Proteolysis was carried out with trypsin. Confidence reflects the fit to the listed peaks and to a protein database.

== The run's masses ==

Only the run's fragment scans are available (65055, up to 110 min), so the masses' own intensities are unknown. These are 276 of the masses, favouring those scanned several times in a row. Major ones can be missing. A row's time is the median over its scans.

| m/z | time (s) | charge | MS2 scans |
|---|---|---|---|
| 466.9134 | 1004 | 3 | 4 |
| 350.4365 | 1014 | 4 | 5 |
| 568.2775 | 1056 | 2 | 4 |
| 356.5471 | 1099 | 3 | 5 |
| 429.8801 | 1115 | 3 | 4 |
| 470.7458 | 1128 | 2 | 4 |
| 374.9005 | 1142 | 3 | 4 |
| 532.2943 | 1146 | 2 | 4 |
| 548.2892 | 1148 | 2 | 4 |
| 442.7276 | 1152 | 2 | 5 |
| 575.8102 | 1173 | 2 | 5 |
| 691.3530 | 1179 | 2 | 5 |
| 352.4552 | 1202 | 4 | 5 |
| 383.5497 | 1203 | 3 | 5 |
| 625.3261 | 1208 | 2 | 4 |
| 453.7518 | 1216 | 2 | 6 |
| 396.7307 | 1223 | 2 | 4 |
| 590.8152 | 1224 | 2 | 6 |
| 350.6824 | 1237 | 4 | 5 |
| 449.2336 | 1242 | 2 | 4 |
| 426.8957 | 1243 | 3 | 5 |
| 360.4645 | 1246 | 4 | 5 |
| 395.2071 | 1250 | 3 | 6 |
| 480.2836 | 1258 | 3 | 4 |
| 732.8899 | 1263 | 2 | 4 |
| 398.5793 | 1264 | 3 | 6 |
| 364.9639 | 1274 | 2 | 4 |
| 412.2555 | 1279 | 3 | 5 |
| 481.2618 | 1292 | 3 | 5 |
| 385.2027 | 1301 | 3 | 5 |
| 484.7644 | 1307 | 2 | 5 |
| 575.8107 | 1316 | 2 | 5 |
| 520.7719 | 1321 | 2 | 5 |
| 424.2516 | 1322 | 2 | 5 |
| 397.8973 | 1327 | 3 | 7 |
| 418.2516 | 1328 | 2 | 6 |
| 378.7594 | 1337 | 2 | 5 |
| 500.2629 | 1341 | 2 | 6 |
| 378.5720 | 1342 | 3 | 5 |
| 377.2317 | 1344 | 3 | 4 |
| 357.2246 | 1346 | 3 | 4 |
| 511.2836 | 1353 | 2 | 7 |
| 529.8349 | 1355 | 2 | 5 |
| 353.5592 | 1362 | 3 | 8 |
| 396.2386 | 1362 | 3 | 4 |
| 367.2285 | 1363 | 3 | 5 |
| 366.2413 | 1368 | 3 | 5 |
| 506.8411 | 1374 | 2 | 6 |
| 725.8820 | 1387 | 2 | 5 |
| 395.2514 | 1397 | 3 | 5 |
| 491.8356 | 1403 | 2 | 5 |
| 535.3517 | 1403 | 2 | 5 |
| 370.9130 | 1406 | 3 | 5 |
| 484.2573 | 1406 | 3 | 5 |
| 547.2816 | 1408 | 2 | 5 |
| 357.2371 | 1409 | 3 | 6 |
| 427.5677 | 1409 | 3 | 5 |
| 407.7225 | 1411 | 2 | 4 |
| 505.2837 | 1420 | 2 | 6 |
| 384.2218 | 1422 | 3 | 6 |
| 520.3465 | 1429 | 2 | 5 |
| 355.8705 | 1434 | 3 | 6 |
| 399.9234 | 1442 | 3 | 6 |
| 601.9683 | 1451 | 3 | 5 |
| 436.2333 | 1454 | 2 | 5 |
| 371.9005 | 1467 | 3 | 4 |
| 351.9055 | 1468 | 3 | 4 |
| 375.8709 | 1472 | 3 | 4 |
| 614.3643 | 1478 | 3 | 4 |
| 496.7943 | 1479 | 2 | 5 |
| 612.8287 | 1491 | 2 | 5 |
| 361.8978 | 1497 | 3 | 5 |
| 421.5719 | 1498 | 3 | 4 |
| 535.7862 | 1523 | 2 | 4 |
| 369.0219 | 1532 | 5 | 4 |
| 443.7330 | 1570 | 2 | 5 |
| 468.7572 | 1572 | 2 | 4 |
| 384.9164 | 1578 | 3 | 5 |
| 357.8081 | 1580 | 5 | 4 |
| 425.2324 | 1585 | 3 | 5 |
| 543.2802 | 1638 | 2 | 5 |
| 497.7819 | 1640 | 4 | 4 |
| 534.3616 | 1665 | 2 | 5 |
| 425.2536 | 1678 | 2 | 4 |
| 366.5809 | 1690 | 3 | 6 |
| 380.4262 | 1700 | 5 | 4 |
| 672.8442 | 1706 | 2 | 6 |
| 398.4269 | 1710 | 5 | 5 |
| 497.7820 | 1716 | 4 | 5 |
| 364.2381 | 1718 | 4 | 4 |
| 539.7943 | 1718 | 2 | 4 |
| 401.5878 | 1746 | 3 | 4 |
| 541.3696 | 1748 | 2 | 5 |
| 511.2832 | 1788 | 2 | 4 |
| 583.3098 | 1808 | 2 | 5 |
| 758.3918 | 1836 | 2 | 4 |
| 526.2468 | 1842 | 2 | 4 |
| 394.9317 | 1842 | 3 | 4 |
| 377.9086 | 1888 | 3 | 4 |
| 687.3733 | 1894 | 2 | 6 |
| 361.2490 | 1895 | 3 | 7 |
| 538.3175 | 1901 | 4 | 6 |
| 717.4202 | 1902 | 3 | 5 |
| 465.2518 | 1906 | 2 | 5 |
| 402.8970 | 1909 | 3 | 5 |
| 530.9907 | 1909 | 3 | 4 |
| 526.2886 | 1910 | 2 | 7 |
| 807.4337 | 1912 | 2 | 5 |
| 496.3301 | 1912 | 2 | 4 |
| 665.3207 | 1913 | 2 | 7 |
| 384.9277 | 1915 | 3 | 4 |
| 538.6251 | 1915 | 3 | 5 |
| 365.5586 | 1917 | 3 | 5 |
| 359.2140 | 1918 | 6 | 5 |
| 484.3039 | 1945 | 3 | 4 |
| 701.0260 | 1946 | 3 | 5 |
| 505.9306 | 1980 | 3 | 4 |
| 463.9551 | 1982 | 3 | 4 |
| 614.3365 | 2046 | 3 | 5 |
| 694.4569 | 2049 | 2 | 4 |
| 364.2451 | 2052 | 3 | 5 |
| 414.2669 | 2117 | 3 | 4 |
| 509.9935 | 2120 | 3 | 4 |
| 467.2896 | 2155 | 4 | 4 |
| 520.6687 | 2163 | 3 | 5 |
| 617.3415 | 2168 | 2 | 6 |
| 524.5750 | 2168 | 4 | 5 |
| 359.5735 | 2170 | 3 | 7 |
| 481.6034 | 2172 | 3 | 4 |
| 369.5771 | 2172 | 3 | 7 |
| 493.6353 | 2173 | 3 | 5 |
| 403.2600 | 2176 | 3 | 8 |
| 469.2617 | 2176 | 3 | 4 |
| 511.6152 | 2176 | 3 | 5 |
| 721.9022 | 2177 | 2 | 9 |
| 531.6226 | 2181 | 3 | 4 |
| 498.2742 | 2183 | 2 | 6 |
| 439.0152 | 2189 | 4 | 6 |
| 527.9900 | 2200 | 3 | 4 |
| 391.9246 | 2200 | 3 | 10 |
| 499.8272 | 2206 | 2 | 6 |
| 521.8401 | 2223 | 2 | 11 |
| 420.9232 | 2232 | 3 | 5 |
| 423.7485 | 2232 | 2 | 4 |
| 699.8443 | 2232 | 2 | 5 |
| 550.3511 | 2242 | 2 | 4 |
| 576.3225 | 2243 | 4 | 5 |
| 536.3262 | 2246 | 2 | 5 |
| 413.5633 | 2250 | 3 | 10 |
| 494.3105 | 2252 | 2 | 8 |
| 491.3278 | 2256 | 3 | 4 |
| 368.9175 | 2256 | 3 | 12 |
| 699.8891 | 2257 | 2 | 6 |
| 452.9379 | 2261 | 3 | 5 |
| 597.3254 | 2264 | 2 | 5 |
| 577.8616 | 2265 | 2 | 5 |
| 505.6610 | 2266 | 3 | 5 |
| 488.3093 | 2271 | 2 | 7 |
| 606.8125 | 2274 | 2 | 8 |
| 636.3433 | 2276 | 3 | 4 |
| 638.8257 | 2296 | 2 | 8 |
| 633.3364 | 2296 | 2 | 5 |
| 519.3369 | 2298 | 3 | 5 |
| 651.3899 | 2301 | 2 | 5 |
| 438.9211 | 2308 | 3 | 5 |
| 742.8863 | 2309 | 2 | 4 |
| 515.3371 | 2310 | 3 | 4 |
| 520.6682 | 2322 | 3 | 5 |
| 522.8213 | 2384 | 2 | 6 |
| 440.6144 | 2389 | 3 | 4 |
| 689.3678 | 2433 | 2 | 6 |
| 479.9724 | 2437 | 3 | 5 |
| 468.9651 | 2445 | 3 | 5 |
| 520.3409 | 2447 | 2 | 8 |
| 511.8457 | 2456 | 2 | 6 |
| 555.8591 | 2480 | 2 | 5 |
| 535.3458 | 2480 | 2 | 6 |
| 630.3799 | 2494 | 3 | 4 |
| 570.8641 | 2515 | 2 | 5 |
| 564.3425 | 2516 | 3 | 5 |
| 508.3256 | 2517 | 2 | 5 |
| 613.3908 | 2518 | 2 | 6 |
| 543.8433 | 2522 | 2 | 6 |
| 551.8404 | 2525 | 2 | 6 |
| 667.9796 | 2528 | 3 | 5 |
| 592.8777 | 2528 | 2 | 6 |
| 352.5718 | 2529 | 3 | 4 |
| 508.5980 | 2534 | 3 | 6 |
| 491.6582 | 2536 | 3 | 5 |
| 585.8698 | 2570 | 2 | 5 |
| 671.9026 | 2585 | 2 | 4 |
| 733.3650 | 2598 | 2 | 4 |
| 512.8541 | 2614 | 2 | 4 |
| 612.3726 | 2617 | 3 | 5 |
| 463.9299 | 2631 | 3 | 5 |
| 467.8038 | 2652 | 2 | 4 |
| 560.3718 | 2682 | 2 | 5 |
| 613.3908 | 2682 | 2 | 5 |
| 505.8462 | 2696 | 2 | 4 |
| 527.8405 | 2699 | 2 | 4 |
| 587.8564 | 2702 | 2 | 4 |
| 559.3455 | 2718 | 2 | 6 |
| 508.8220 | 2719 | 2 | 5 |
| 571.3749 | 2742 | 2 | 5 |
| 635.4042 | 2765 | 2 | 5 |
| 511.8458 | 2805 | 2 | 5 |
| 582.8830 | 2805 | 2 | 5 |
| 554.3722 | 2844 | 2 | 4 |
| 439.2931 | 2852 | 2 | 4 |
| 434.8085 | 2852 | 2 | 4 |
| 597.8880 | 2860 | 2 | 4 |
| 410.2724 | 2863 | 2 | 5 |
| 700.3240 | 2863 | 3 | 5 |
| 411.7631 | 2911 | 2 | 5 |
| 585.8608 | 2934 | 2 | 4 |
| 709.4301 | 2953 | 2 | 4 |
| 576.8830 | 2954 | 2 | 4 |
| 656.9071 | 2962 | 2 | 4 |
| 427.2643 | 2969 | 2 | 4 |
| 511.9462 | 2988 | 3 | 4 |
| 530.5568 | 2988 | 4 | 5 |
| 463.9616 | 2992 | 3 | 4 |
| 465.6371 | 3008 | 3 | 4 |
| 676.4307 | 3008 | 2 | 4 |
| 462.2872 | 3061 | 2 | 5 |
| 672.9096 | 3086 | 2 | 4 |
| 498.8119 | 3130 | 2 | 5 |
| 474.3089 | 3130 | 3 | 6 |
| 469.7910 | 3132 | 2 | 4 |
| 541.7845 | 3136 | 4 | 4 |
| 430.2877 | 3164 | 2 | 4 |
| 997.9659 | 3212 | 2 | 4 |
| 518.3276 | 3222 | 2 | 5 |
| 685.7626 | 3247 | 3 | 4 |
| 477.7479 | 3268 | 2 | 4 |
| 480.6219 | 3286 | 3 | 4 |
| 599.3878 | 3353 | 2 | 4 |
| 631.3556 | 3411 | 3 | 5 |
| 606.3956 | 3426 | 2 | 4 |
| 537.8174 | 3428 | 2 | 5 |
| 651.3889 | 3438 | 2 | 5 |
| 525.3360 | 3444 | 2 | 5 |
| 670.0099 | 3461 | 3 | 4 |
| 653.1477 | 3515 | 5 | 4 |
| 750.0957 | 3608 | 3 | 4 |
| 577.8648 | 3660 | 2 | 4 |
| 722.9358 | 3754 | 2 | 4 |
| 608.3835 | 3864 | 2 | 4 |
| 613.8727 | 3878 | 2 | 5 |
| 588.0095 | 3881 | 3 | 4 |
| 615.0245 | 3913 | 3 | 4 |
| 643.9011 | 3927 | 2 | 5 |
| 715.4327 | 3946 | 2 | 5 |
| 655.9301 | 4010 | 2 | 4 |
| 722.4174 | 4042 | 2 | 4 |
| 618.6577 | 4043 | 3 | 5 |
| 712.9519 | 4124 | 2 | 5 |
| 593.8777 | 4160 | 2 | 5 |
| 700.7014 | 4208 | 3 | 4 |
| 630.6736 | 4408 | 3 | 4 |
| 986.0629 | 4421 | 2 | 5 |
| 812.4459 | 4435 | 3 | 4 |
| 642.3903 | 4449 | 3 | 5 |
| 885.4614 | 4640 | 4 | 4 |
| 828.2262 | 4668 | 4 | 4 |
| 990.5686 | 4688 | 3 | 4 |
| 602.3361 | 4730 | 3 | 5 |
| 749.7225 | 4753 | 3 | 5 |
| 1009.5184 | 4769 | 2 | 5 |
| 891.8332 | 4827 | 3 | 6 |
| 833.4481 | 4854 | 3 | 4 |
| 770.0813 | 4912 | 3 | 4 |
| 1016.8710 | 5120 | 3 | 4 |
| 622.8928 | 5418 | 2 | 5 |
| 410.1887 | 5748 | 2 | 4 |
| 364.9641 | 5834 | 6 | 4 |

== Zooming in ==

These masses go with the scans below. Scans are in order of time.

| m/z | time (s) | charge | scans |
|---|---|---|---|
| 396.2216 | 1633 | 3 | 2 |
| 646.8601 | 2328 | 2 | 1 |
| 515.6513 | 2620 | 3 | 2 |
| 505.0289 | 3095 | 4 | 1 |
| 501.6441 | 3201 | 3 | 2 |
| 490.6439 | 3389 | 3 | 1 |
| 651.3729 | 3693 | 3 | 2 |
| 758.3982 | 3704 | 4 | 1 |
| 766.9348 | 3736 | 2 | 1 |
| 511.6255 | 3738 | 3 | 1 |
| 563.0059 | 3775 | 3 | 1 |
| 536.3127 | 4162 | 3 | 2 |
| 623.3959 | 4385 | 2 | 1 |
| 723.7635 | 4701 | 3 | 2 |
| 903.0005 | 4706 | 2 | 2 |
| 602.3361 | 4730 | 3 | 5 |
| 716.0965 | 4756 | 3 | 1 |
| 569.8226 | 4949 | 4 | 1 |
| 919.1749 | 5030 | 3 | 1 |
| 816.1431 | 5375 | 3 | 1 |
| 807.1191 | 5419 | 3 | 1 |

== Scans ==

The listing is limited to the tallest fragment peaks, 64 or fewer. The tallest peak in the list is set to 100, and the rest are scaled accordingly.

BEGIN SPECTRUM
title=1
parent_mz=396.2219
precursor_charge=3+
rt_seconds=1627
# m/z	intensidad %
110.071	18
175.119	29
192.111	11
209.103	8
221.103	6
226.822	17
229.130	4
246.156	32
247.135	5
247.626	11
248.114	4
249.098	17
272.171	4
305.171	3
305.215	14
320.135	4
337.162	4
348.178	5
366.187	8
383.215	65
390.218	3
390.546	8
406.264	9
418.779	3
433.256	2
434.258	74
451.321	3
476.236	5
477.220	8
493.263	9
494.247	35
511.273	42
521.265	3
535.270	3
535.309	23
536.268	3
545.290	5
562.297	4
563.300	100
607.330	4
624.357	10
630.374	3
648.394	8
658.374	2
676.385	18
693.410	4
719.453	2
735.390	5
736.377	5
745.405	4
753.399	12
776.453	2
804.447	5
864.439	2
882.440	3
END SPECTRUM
Assignments:
175.119	y1 +R
246.156	y2 +A
383.215	y3 +H
192.111	y3^2
511.273	y4 +Q
624.357	y5 +L
753.399	y6 +E
434.258	b1 +[TMTpro]-E
563.300	b2 +E
676.385	b3 +L
804.447	b4 +Q
229.130	y2-NH3
366.187	y3-NH3
493.263	y4-H2O
494.247	y4-NH3
247.626	y4-NH3^2
607.330	y5-NH3
735.390	y6-H2O
736.377	y6-NH3
545.290	b2-H2O
658.374	b3-H2O
406.264	a1
535.309	a2
648.394	a3
390.218	precursor-H2O^3
390.546	precursor-NH3^3
209.103	HA internal
337.162	QHA internal
110.071	imm. H
305.215	intact tag
Candidate sequences: {"[TMTpro]-EELQHAR": "99%"}

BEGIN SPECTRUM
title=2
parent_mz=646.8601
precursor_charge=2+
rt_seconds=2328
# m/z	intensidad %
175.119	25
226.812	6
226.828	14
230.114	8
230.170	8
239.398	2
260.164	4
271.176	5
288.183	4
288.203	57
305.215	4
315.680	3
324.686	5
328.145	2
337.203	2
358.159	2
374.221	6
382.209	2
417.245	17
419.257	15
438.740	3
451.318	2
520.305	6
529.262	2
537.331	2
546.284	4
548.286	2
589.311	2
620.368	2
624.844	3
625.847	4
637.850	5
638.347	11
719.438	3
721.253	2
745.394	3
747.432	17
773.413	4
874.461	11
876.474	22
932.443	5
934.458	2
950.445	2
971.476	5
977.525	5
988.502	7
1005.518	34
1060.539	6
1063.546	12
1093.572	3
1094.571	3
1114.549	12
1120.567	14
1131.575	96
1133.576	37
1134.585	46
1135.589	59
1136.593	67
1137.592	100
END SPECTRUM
Assignments:
175.119	y1 +R
288.203	y2 +I
417.245	y3 +E
546.284	y4 +E
773.413	y6 +QV
874.461	y7 +T
419.257	b1 +[TMTpro]-N
520.305	b2 +T
747.432	b4 +QV
876.474	b5 +E
1005.518	b6 +E
271.176	y2-NH3
529.262	y4-NH3
620.368	a3
719.438	a4
977.525	a6
637.850	precursor-H2O^2
638.347	precursor-NH3^2
358.159	VEE internal
305.215	intact tag
Candidate sequences: {"[TMTpro]-NTQVEEIR": "99%"}

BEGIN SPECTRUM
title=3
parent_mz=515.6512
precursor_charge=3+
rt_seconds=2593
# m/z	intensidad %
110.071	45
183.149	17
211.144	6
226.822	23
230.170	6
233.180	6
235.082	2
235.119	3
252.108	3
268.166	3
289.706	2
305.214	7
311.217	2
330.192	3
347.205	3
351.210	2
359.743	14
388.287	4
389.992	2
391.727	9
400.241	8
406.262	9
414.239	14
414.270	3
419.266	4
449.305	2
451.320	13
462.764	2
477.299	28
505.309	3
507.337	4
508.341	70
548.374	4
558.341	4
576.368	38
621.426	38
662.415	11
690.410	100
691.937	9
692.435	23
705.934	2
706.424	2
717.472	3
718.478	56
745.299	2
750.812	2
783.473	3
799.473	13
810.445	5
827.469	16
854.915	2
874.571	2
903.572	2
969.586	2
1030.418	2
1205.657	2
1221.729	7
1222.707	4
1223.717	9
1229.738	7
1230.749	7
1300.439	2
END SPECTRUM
Assignments:
451.320	y1 +K[TMTpro]
508.341	y2 +G
621.426	y3 +L
311.217	y3^2
718.478	y4 +P
359.743	y4^2
969.586	y6 +NH
406.262	b1 +[TMTpro]-T
477.299	b2 +A
576.368	b3 +V
690.410	b4 +N
827.469	b5 +H
414.239	b5^2
462.764	b6^2 +P
810.445	b5-NH3
449.305	a2
548.374	a3
662.415	a4
799.473	a5
183.149	PL-CO internal
211.144	PL internal
235.119	HP internal
252.108	NH internal
268.166	PLG internal
110.071	imm. H
305.214	intact tag
Candidate sequences: {"[TMTpro]-TAVNHPLGK[TMTpro]": "99%"}

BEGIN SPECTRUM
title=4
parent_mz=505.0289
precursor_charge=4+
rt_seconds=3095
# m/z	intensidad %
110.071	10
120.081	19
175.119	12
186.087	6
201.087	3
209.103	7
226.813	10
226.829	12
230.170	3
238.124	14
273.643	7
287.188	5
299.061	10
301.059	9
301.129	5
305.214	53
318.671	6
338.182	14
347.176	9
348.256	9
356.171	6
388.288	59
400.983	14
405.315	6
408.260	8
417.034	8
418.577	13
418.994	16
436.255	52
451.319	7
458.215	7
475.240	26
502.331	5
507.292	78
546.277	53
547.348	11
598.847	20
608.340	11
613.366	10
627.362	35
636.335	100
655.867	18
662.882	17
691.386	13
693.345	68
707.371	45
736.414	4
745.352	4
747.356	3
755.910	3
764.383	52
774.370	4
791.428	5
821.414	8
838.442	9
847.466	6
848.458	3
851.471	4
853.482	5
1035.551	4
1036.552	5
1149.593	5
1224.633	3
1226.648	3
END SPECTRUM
Assignments:
175.119	y1 +R
338.182	y2 +Y
475.240	y3 +H
238.124	y3^2
546.277	y4 +A
273.643	y4^2
693.345	y5 +F
347.176	y5^2
764.383	y6 +A
598.847	y7^2 +K[TMTpro]
655.867	y8^2 +N
691.386	y9^2 +A
755.910	y10^2 +E
791.428	y11^2 +A
436.255	b1 +[TMTpro]-M
507.292	b2 +A
636.335	b3 +E
707.371	b4 +A
821.414	b5 +N
627.362	b6^2 +K[TMTpro]
662.882	b7^2 +A
736.414	b8^2 +F
458.215	y3-NH3
747.356	y6-NH3
408.260	a1
608.340	a3
186.087	AN internal
201.087	AE internal
209.103	AH internal
301.129	HY internal
356.171	FAH internal
547.348	NK[TMTpro] internal
110.071	imm. H
120.081	imm. F
305.214	intact tag
Candidate sequences: {"[TMTpro]-MAEANK[TMTpro]AFAHYR": "99%"}

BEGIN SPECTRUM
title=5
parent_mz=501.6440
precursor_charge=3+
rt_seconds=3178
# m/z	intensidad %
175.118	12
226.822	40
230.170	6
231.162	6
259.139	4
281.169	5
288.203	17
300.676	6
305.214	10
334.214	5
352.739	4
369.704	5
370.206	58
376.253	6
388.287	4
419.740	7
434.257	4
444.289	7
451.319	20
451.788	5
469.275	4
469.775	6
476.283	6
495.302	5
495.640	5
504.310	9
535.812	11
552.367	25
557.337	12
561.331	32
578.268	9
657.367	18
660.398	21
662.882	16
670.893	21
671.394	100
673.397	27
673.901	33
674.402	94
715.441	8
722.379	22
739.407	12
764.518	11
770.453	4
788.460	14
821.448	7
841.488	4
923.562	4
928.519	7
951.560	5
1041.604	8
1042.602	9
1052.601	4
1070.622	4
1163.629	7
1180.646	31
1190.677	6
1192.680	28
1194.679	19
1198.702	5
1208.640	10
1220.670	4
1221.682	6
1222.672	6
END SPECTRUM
Assignments:
451.319	y1 +K[TMTpro]
552.367	y2 +T
764.518	y4 +VL
1042.602	y6 +YD
231.162	b1^2 +[TMTpro]-R
739.407	b3 +YD
370.206	b3^2
419.740	b4^2 +V
951.560	b5 +L
476.283	b5^2
1052.601	b6 +T
722.379	b3-NH3
821.448	b4-NH3
923.562	a5
495.640	precursor-H2O^3
305.214	intact tag
Candidate sequences: {"[TMTpro]-RYDVLTK[TMTpro]": "95%"}
Looks chimeric with: [TMTpro]-RLSALGPGGLTR (3+, m/z 501.31): y1 175.118, y7 657.367, y8 770.453, y9 841.488, y10 928.519, y11 1041.604

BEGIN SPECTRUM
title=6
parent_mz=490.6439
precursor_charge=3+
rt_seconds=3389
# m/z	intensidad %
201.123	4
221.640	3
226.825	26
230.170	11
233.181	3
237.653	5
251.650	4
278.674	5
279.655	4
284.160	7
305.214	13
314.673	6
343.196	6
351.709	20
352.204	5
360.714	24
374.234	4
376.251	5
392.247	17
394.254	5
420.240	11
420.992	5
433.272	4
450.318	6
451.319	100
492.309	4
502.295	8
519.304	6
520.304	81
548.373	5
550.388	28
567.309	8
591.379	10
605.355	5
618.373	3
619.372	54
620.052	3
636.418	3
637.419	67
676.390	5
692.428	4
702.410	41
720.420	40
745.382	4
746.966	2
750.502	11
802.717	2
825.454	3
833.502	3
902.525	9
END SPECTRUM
Assignments:
451.319	y1 +K[TMTpro]
550.388	y2 +V
637.419	y3 +S
750.502	y4 +I
392.247	b1 +[TMTpro]-S
520.304	b2 +Q
619.372	b3 +V
720.420	b4 +T
833.502	b5 +I
502.295	b2-H2O
702.410	b4-H2O
902.525	b6-H2O
492.309	a2
591.379	a3
692.428	a4
201.123	VT internal
305.214	intact tag
Candidate sequences: {"[TMTpro]-SQVTISVK[TMTpro]": "99%"}

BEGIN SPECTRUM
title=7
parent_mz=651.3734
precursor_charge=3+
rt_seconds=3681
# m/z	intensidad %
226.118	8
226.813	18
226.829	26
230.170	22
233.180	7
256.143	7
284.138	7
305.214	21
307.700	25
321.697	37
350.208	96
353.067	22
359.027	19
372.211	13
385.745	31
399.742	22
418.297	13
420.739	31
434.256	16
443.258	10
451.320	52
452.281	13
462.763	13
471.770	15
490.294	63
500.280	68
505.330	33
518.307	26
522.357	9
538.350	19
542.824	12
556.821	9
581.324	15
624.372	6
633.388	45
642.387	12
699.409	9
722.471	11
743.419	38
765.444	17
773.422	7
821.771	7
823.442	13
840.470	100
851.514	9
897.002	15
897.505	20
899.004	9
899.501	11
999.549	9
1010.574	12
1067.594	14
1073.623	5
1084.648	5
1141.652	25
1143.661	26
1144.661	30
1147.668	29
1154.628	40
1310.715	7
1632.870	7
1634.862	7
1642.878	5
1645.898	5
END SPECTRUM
Assignments:
518.307	y4
743.419	y6 +PQ
372.211	y6^2
840.470	y7 +P
420.739	y7^2
1010.574	y9 +GL
1067.594	y10 +G
1154.628	y11 +S
1310.715	y13 +GV
418.297	b1 +[TMTpro]-I
505.330	b2 +S
642.387	b3 +H
321.697	b3^2
699.409	b4 +G
350.208	b4^2
399.742	b5^2 +V
443.258	b6^2 +S
471.770	b7^2 +G
999.549	b8 +G
500.280	b8^2
556.821	b9^2 +L
823.442	y7-NH3
624.372	b3-H2O
434.256	b6-H2O^2
462.763	b7-H2O^2
226.118	PQ internal
305.214	intact tag
Candidate sequences: {"[TMTpro]-ISHGVSGGLPPQPVFR": "99%"}

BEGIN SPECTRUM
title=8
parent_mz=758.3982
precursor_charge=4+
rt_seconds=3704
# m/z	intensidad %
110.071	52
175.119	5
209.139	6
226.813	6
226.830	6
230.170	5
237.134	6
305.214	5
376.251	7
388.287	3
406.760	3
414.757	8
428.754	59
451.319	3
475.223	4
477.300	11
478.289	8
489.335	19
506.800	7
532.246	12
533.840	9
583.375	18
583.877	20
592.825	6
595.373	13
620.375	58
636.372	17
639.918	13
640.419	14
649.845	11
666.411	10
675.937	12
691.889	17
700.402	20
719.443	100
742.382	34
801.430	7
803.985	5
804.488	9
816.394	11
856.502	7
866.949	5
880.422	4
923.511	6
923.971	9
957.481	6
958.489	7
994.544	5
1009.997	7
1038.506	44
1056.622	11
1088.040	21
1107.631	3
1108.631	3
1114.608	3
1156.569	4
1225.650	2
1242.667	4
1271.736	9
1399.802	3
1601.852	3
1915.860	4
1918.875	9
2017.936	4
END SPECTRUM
Assignments:
175.119	y1 +R
475.223	y5
532.246	y6 +G
742.382	y8 +PL
1271.736	y10 +PK[TMTpro]
636.372	y10^2
1399.802	y11 +Q
700.402	y11^2
1601.852	y13 +SD
801.430	y13^2
866.949	y14^2 +M
923.971	y15^2 +N
1009.997	y17^2 +GD
1038.506	y18^2 +G
1088.040	y19^2 +V
1156.569	y20^2 +H
376.251	b1 +[TMTpro]-A
489.335	b2 +L
620.375	b3 +M
719.443	b4 +V
856.502	b5 +H
428.754	b5^2
478.289	b6^2 +V
506.800	b7^2 +G
592.825	b9^2 +GD
649.845	b10^2 +N
816.394	b13^2 +MSD
880.422	b14^2 +Q
691.889	y11-NH3^2
209.139	VH-CO internal
237.134	VH internal
110.071	imm. H
305.214	intact tag
Candidate sequences: {"[TMTpro]-ALMVHVGGDNMSDQPK[TMTpro]PLGGGGER": "99%"}
Looks chimeric with: [TMTpro]-K[TMTpro]TDLVIAGEAAGSK[TMTpro] (3+, m/z 758.13): y1 451.319, y3 595.373, y4 666.411, y7 923.511, y8 994.544, y9 1107.631

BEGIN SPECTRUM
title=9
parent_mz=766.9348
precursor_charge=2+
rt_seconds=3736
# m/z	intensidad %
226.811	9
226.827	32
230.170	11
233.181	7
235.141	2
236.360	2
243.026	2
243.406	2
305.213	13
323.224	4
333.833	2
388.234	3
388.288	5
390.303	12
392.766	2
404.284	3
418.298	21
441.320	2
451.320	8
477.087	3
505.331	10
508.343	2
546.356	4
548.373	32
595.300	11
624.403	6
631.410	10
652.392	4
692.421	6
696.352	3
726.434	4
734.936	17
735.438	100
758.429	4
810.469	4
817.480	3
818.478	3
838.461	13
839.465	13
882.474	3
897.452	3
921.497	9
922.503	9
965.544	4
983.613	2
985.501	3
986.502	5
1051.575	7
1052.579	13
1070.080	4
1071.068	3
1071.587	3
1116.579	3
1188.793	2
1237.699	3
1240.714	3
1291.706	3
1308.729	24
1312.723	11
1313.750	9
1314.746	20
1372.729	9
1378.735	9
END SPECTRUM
Assignments:
451.320	y1 +K[TMTpro]
548.373	y2 +P
418.298	b1 +[TMTpro]-I
505.331	b2 +S
838.461	b5 +FGE
985.501	b6 +M[Oxidation]
631.410	y3-CH4SO
1051.575	y7-CH4SO
921.497	b6-CH4SO
390.303	a1
624.403	a3
810.469	a5
734.936	precursor-CH4SO^2
758.429	precursor-NH3^2
305.213	intact tag
839.465	b5 13C
922.503	b6-CH4SO 13C
Candidate sequences: {"[TMTpro]-ISFGEM[Oxidation]PK[TMTpro]": "99%"}

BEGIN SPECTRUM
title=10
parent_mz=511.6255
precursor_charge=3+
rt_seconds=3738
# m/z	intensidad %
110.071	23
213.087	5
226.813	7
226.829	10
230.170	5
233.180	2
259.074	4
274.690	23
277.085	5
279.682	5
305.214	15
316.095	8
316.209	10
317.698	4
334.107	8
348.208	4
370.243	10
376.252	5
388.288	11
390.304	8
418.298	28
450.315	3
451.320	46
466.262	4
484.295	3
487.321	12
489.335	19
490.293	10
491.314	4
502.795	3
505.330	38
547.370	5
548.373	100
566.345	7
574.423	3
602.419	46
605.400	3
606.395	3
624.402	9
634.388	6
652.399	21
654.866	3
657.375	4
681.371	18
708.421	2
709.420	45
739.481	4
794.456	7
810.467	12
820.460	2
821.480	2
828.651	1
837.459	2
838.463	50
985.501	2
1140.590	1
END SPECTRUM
The same neutral mass as scan 9, in a different charge state and at about the same time. Recurring here: that scan's b1, b2, b5, b6, y1 and y2.
Assignments:
451.320	y1 +K[TMTpro]
548.373	y2 +P
274.690	y2^2
348.208	y3^2 +M[Oxidation]
418.298	b1 +[TMTpro]-I
505.330	b2 +S
652.399	b3 +F
709.420	b4 +G
838.463	b5 +E
985.501	b6 +M[Oxidation]
316.209	y3-CH4SO^2
487.321	b2-H2O
634.388	b3-H2O
820.460	b5-H2O
390.304	a1
624.402	a3
810.467	a5
490.293	precursor-CH4SO^3
259.074	EM[Oxidation]-H2O internal
277.085	EM[Oxidation] internal
316.095	GEM[Oxidation]-H2O internal
334.107	GEM[Oxidation] internal
305.214	intact tag
Candidate sequences: {"[TMTpro]-ISFGEM[Oxidation]PK[TMTpro]": "99%"}

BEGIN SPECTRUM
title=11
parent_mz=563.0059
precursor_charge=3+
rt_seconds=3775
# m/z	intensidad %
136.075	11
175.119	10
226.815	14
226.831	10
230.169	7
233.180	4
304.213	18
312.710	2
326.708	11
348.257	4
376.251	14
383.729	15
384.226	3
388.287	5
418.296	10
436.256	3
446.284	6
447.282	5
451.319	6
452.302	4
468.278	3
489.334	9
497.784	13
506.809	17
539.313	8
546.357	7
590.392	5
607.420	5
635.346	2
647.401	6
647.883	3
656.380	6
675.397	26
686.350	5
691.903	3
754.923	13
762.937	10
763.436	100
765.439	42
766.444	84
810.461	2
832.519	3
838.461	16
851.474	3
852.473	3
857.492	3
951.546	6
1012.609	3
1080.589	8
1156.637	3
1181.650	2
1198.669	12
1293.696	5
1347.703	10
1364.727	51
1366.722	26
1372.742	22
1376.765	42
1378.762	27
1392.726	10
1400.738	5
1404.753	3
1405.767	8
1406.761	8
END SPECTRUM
Assignments:
175.119	y1 +R
607.420	y2 +K[TMTpro]
304.213	y2^2
1012.609	y5 +YLE
506.809	y5^2
1198.669	y7 +GE
656.380	y8^2 +L
376.251	b1 +[TMTpro]-A
489.334	b2 +L
546.357	b3 +G
675.397	b4 +E
838.461	b5 +Y
951.546	b6 +L
1080.589	b7 +E
590.392	y2-NH3
832.519	y4-NH3
1181.650	y7-NH3
348.257	a1
647.401	a4
810.461	a5
136.075	imm. Y
Candidate sequences: {"[TMTpro]-ALGEYLEK[TMTpro]R": "99%"}

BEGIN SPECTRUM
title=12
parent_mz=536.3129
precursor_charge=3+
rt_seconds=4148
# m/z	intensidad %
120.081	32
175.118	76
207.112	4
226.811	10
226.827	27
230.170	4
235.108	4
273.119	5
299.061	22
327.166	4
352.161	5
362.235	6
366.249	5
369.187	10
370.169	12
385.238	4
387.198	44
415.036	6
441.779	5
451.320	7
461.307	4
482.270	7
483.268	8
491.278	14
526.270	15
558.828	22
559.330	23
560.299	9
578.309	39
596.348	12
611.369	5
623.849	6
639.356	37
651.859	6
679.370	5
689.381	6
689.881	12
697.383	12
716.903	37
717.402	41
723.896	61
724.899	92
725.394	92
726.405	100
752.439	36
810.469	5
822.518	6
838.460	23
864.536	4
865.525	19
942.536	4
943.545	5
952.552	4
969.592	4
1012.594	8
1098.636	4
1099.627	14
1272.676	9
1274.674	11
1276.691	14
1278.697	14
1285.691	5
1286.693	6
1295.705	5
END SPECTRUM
Assignments:
175.118	y1 +R
387.198	y3 +PD
385.238	y6^2 +LLR
441.779	y7^2 +L
558.828	y9^2 +SF
362.235	b1 +[TMTpro]-G
491.278	b2 +E
578.309	b3 +S
838.460	b5 +FL
716.903	b10^2
273.119	y2-NH3
369.187	y3-H2O
370.169	y3-NH3
526.270	y4-NH3
639.356	y5-NH3
752.439	y6-NH3
864.536	y7-H2O
865.525	y7-NH3
1012.594	y8-NH3
1098.636	y9-H2O
1099.627	y9-NH3
560.299	b3-H2O
810.469	a5
207.112	SF-CO internal
235.108	SF internal
482.270	LRPD internal
120.081	imm. F
559.330	y9^2 13C
717.402	b10^2 13C
Candidate sequences: {"[TMTpro]-GESFLLLRPDR": "99%"}

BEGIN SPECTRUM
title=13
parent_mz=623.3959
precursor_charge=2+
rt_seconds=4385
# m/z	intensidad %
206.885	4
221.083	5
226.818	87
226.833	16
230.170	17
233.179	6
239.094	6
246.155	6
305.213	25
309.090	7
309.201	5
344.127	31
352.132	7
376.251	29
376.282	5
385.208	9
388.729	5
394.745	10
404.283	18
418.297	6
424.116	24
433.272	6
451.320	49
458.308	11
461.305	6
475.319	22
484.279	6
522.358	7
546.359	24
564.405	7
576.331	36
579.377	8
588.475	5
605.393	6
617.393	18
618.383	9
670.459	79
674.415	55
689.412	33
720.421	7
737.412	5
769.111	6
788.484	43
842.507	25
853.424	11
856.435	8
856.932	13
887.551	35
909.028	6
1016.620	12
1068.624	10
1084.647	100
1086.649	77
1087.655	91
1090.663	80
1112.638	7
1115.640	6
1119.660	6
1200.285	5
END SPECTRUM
Assignments:
246.155	y2 +AR
458.308	y4 +VI
670.459	y6 +LV
842.507	y8 +GD
404.283	b1 +[TMTpro]-V
461.305	b2 +G
576.331	b3 +D
689.412	b4 +L
788.484	b5 +V
887.551	b6 +V
385.208	GDLV internal
305.213	intact tag
Candidate sequences: {"[TMTpro]-VGDLVVIAR": "99%"}

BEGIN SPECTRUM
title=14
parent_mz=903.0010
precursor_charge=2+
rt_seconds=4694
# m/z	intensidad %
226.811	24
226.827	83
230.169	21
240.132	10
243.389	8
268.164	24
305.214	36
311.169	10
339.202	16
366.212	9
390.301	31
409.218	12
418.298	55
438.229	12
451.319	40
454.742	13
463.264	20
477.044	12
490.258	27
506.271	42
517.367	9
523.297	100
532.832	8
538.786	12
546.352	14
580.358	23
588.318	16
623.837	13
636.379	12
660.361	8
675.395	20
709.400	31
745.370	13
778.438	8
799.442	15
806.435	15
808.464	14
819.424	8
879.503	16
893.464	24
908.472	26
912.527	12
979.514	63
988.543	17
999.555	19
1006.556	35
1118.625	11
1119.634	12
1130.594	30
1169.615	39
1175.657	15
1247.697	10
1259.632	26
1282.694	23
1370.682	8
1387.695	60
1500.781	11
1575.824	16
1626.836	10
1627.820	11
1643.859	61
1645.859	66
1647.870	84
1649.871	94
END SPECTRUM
Assignments:
523.297	y5
636.379	y6 +I
799.442	y7 +Y
912.527	y8 +I
999.555	y9 +S
1130.594	y10 +M
1259.632	y11 +E
1387.695	y12 +Q
418.298	b1 +[TMTpro]-I
546.352	b2 +Q
675.395	b3 +E
806.435	b4 +M
893.464	b5 +S
1006.556	b6 +I
1169.615	b7 +Y
1282.694	b8 +I
409.218	y4-NH3
506.271	y5-NH3
1370.682	y12-NH3
988.543	b6-H2O
390.301	a1
778.438	a4
305.214	intact tag
Candidate sequences: {"[TMTpro]-IQEMSIYIPPGPR": "99%"}

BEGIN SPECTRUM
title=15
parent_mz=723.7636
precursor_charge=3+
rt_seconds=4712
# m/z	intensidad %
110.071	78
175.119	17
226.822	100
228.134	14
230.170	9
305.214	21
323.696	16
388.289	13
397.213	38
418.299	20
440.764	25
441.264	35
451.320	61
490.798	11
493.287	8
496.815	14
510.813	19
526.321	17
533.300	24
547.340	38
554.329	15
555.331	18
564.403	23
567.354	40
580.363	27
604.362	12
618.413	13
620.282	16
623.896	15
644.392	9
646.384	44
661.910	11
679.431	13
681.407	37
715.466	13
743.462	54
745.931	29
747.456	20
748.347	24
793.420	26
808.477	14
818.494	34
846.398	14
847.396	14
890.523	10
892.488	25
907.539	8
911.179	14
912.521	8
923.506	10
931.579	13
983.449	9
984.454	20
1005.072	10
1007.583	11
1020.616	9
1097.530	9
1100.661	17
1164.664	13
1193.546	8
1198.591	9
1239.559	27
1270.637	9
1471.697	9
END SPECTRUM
Assignments:
451.320	y1 +K[TMTpro]
580.363	y2 +E
679.431	y3 +V
923.506	y5 +DE
907.539	b5
1020.616	b6 +I
510.813	b6^2
567.354	b7^2 +L
623.896	b8^2 +L
681.407	b9^2 +D
745.931	b10^2 +E
305.214	intact tag
Candidate sequences: {"[TMTpro]-RPYSVILLDEVEK[TMTpro]": "98%"}
Looks chimeric with: [TMTpro]-LEPVHVAGVLVSNATLHNADEIER (4+, m/z 722.64): y1 175.119, b2 547.340, b3 644.392, b4 743.462, y7 846.398, y8 983.449

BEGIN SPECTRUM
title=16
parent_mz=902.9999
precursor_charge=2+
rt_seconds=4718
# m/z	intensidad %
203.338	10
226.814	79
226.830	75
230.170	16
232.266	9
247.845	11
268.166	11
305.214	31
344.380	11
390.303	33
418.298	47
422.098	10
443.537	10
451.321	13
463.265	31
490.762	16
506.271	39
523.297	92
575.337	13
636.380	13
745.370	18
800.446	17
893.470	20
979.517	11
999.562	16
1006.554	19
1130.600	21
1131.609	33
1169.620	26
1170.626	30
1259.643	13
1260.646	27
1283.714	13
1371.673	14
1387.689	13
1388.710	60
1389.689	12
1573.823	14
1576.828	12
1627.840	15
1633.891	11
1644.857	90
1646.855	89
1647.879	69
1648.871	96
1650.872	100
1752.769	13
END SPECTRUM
The same precursor as scan 14 and at about the same time. The peaks in common include that scan's b6, b7, y5, y6, y9, y10, y11 and y12.
Assignments:
523.297	y5
636.380	y6 +I
999.562	y9 +SIY
1130.600	y10 +M
1259.643	y11 +E
1387.689	y12 +Q
418.298	b1 +[TMTpro]-I
893.470	b5
1006.554	b6 +I
1169.620	b7 +Y
506.271	y5-NH3
390.303	a1
305.214	intact tag
1170.626	b7 13C
Candidate sequences: {"[TMTpro]-IQEMSIYIPPGPR": "99%"}

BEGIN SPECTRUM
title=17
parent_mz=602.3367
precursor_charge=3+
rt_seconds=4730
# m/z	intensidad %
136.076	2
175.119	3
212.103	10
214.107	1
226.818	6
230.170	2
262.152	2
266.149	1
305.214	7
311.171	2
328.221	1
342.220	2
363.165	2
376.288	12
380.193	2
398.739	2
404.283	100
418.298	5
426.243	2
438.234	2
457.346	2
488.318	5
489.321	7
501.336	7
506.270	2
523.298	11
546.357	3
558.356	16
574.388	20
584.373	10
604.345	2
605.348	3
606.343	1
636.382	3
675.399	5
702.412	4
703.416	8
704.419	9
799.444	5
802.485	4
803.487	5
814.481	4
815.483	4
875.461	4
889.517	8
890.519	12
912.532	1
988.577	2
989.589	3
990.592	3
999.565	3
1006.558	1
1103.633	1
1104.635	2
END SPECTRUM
Same neutral mass as scan 14, at another charge. Shared peaks include that scan's b2, b3, b6, y5, y6, y7, y8 and y9.
Assignments:
175.119	y1 +R
426.243	y4 +PGP
523.298	y5 +P
262.152	y5^2
636.382	y6 +I
799.444	y7 +Y
912.532	y8 +I
999.565	y9 +S
418.298	b1 +[TMTpro]-I
546.357	b2 +Q
675.399	b3 +E
1006.558	b6 +MSI
506.270	y5-NH3
875.461	b5-H2O
136.076	imm. Y
305.214	intact tag
Candidate sequences: {"[TMTpro]-IQEMSIYIPPGPR": "99%"}

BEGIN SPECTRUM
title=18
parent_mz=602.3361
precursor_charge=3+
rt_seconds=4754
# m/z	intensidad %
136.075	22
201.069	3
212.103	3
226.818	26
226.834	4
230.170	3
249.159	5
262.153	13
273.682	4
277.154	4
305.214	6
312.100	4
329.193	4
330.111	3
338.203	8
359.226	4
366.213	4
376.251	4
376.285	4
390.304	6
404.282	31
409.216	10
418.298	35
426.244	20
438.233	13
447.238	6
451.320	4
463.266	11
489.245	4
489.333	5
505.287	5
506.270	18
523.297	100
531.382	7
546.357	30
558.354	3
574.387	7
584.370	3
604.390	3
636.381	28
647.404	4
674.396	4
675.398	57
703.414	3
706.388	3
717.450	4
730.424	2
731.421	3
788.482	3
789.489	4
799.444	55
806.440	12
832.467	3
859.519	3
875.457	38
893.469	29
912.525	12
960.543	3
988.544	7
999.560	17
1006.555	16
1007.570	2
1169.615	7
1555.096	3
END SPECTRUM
Same neutral mass as scan 14, at another charge. The peaks in common include that scan's b5, b6, b7, y5, y6, y7, y8 and y9.
Assignments:
329.193	y3 +GPR
426.244	y4 +P
523.297	y5 +P
262.153	y5^2
636.381	y6 +I
799.444	y7 +Y
912.525	y8 +I
999.560	y9 +S
418.298	b1 +[TMTpro]-I
546.357	b2 +Q
675.398	b3 +E
806.440	b4 +M
893.469	b5 +S
1006.555	b6 +I
1169.615	b7 +Y
409.216	y4-NH3
506.270	y5-NH3
875.457	b5-H2O
988.544	b6-H2O
390.304	a1
647.404	a3
249.159	IY-CO internal
277.154	IY internal
136.075	imm. Y
305.214	intact tag
Candidate sequences: {"[TMTpro]-IQEMSIYIPPGPR": "99%"}

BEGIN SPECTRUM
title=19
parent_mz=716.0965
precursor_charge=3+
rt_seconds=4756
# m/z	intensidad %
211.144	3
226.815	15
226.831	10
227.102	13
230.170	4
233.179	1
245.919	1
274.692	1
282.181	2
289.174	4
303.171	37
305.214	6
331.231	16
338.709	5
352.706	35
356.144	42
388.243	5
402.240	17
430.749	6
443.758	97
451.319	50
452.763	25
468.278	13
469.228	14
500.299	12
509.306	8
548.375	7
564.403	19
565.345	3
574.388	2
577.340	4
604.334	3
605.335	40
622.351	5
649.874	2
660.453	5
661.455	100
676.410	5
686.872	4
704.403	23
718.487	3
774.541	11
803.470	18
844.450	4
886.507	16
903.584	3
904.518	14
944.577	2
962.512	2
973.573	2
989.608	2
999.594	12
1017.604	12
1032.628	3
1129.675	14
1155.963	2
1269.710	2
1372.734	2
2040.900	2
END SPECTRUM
Assignments:
451.319	y1 +K[TMTpro]
564.403	y2 +L
661.455	y3 +P
331.231	y3^2
774.541	y4 +L
903.584	y5 +E
1032.628	y6 +E
1129.675	y7 +P
565.345	y7^2
468.278	b1 +[TMTpro]-Y
605.335	b2 +H
303.171	b2^2
704.403	b3 +V
352.706	b3^2
803.470	b4 +V
402.240	b4^2
904.518	b5 +T
452.763	b5^2
1017.604	b6 +L
509.306	b6^2
622.351	b8^2 +PE
1372.734	b9 +E
686.872	b9^2
886.507	b5-H2O
443.758	b5-H2O^2
999.594	b6-H2O
500.299	b6-H2O^2
577.340	a2
676.410	a3
989.608	a6
211.144	LP internal
227.102	PE internal
356.144	PEE internal
469.228	LPEE internal
305.214	intact tag
Candidate sequences: {"[TMTpro]-YHVVTLPEELPLK[TMTpro]": "99%"}

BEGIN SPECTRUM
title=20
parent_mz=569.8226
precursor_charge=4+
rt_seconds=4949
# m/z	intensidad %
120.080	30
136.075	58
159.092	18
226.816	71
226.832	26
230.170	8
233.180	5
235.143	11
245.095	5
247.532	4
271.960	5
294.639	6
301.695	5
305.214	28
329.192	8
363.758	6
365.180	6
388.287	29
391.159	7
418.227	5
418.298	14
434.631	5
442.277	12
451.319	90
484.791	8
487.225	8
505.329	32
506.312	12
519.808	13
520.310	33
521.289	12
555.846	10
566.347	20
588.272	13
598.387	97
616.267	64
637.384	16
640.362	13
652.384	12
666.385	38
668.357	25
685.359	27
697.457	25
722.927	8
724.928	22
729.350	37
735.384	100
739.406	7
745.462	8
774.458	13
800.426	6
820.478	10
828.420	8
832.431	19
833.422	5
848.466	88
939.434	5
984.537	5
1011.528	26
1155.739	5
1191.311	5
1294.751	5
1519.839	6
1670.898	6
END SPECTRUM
Assignments:
329.192	y3 +GPR
442.277	y4 +L
685.359	y6 +NE
832.431	y7 +F
724.928	y10^2 +AK[TMTpro]L
774.458	y11^2 +V
487.225	b4
616.267	b5 +E
729.350	b6 +I
365.180	b6^2
828.420	b7 +V
666.385	b9^2 +AK[TMTpro]
722.927	b10^2 +L
588.272	a5
800.426	a7
391.159	FNE internal
120.080	imm. F
305.214	intact tag
Candidate sequences: {"TRDNEIVAK[TMTpro]LFNELGPR": "99%"}

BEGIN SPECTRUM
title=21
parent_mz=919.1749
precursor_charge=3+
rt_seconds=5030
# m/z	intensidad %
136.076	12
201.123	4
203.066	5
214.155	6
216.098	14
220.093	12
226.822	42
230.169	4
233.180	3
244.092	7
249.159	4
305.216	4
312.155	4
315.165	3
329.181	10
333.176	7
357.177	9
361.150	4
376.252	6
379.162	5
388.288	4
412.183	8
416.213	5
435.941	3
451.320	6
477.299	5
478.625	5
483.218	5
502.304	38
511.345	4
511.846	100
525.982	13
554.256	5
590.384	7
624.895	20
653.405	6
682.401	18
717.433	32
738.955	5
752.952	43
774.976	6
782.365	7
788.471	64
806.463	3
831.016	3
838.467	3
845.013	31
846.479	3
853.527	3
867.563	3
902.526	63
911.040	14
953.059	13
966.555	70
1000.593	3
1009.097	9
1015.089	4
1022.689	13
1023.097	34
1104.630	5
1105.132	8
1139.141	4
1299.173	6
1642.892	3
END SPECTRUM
Assignments:
220.093	y2 +SN
333.176	y3 +L
376.252	b1 +[TMTpro]-A
477.299	b2 +T
590.384	b3 +L
1022.689	b4 +K[TMTpro]
511.846	b4^2
624.895	b6^2 +PE
653.405	b7^2 +G
717.433	b8^2 +Q
752.952	b9^2 +A
788.471	b10^2 +A
845.013	b11^2 +L
902.526	b12^2 +D
966.555	b13^2 +Q
1023.097	b14^2 +L
1104.630	b15^2 +Y
203.066	y2-NH3
315.165	y3-H2O
1139.141	b16-H2O^2
201.123	LS internal
216.098	SQ internal
244.092	DQ internal
329.181	SQL internal
357.177	LDQ internal
361.150	YSQ-H2O internal
379.162	YSQ internal
412.183	PEGQ internal
416.213	SQLS internal
483.218	PEGQA internal
554.256	PEGQAA internal
136.076	imm. Y
305.216	intact tag
1105.132	b15^2 13C
Candidate sequences: {"[TMTpro]-ATLK[TMTpro]PEGQAALDQLYSQLSN": "99%"}

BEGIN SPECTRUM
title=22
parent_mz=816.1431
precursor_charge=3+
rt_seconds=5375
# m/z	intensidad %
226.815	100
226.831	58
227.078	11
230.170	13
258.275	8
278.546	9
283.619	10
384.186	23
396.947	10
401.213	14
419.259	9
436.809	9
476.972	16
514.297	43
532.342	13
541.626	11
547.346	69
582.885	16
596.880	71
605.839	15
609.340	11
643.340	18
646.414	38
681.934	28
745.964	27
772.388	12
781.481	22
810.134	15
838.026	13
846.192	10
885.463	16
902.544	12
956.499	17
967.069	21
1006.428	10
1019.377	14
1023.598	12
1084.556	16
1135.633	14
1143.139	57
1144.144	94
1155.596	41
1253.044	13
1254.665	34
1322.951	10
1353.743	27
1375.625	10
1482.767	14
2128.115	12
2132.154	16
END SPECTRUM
Assignments:
401.213	y3 +PER
514.297	y4 +L
643.340	y5 +E
772.388	y6 +E
885.463	y7 +I
956.499	y8 +A
1084.556	y9 +Q
1155.596	y10 +A
1254.665	y11 +V
1353.743	y12 +V
1482.767	y13 +E
419.259	b1 +[TMTpro]-N
532.342	b2 +I
547.346	b4^2 +K[TMTpro]E
596.880	b5^2 +V
646.414	b6^2 +V
681.934	b7^2 +A
745.964	b8^2 +Q
781.481	b9^2 +A
838.026	b10^2 +I
902.544	b11^2 +E
967.069	b12^2 +E
1023.598	b13^2 +L
384.186	y3-NH3
810.134	precursor-H2O^3
Candidate sequences: {"[TMTpro]-NIK[TMTpro]EVVAQAIEELPER": "99%"}

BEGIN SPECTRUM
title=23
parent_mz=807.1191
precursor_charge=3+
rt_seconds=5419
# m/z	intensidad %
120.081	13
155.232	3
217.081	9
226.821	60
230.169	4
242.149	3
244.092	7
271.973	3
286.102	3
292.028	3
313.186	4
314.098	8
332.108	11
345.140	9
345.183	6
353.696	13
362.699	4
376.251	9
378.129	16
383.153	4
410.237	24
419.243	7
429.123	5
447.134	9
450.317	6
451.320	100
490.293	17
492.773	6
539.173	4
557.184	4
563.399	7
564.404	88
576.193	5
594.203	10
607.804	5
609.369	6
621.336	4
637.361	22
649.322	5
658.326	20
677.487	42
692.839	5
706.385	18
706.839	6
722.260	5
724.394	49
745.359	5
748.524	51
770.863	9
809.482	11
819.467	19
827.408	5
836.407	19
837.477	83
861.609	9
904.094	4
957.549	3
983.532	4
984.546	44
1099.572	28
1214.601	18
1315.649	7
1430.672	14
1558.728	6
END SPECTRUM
Assignments:
451.320	y1 +K[TMTpro]
564.404	y2 +L
677.487	y3 +L
748.524	y4 +A
861.609	y5 +L
376.251	b1 +[TMTpro]-A
490.293	b2 +N
637.361	b3 +F
724.394	b4 +S
837.477	b5 +L
984.546	b6 +F
1099.572	b7 +D
1214.601	b8 +D
1315.649	b9 +T
1430.672	b10 +D
1558.728	b11 +Q
706.385	b4-H2O
819.467	b5-H2O
609.369	a3
809.482	a5
217.081	DT internal
242.149	QL internal
244.092	DQ internal
313.186	QLA internal
314.098	DDT-H2O internal
332.108	DDT internal
345.140	TDQ internal
378.129	FDD internal
447.134	DDTD internal
120.081	imm. F
Candidate sequences: {"[TMTpro]-ANFSLFDDTDQLALLK[TMTpro]": "99%"}

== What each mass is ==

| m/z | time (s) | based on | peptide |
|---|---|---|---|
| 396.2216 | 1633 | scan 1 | [TMTpro]-EELQHAR |
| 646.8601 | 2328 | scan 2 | [TMTpro]-NTQVEEIR |
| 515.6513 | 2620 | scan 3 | [TMTpro]-TAVNHPLGK[TMTpro] |
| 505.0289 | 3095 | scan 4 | [TMTpro]-MAEANK[TMTpro]AFAHYR |
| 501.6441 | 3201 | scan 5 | [TMTpro]-RYDVLTK[TMTpro] |
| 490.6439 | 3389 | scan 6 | [TMTpro]-SQVTISVK[TMTpro] |
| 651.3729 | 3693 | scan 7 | [TMTpro]-ISHGVSGGLPPQPVFR |
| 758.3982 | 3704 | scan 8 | [TMTpro]-ALMVHVGGDNMSDQPK[TMTpro]PLGGGGER |
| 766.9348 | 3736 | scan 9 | [TMTpro]-ISFGEM[Oxidation]PK[TMTpro] |
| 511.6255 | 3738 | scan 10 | [TMTpro]-ISFGEM[Oxidation]PK[TMTpro] |
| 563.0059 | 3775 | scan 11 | [TMTpro]-ALGEYLEK[TMTpro]R |
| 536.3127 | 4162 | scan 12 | [TMTpro]-GESFLLLRPDR |
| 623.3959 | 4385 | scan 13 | [TMTpro]-VGDLVVIAR |
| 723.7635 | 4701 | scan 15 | [TMTpro]-RPYSVILLDEVEK[TMTpro] |
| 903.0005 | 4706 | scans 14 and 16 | [TMTpro]-IQEMSIYIPPGPR |
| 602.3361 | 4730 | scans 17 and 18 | [TMTpro]-IQEMSIYIPPGPR |
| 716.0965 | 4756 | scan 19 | [TMTpro]-YHVVTLPEELPLK[TMTpro] |
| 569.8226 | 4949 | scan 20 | TRDNEIVAK[TMTpro]LFNELGPR |
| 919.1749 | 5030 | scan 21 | [TMTpro]-ATLK[TMTpro]PEGQAALDQLYSQLSN |
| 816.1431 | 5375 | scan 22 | [TMTpro]-NIK[TMTpro]EVVAQAIEELPER |
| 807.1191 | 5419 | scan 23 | [TMTpro]-ANFSLFDDTDQLALLK[TMTpro] |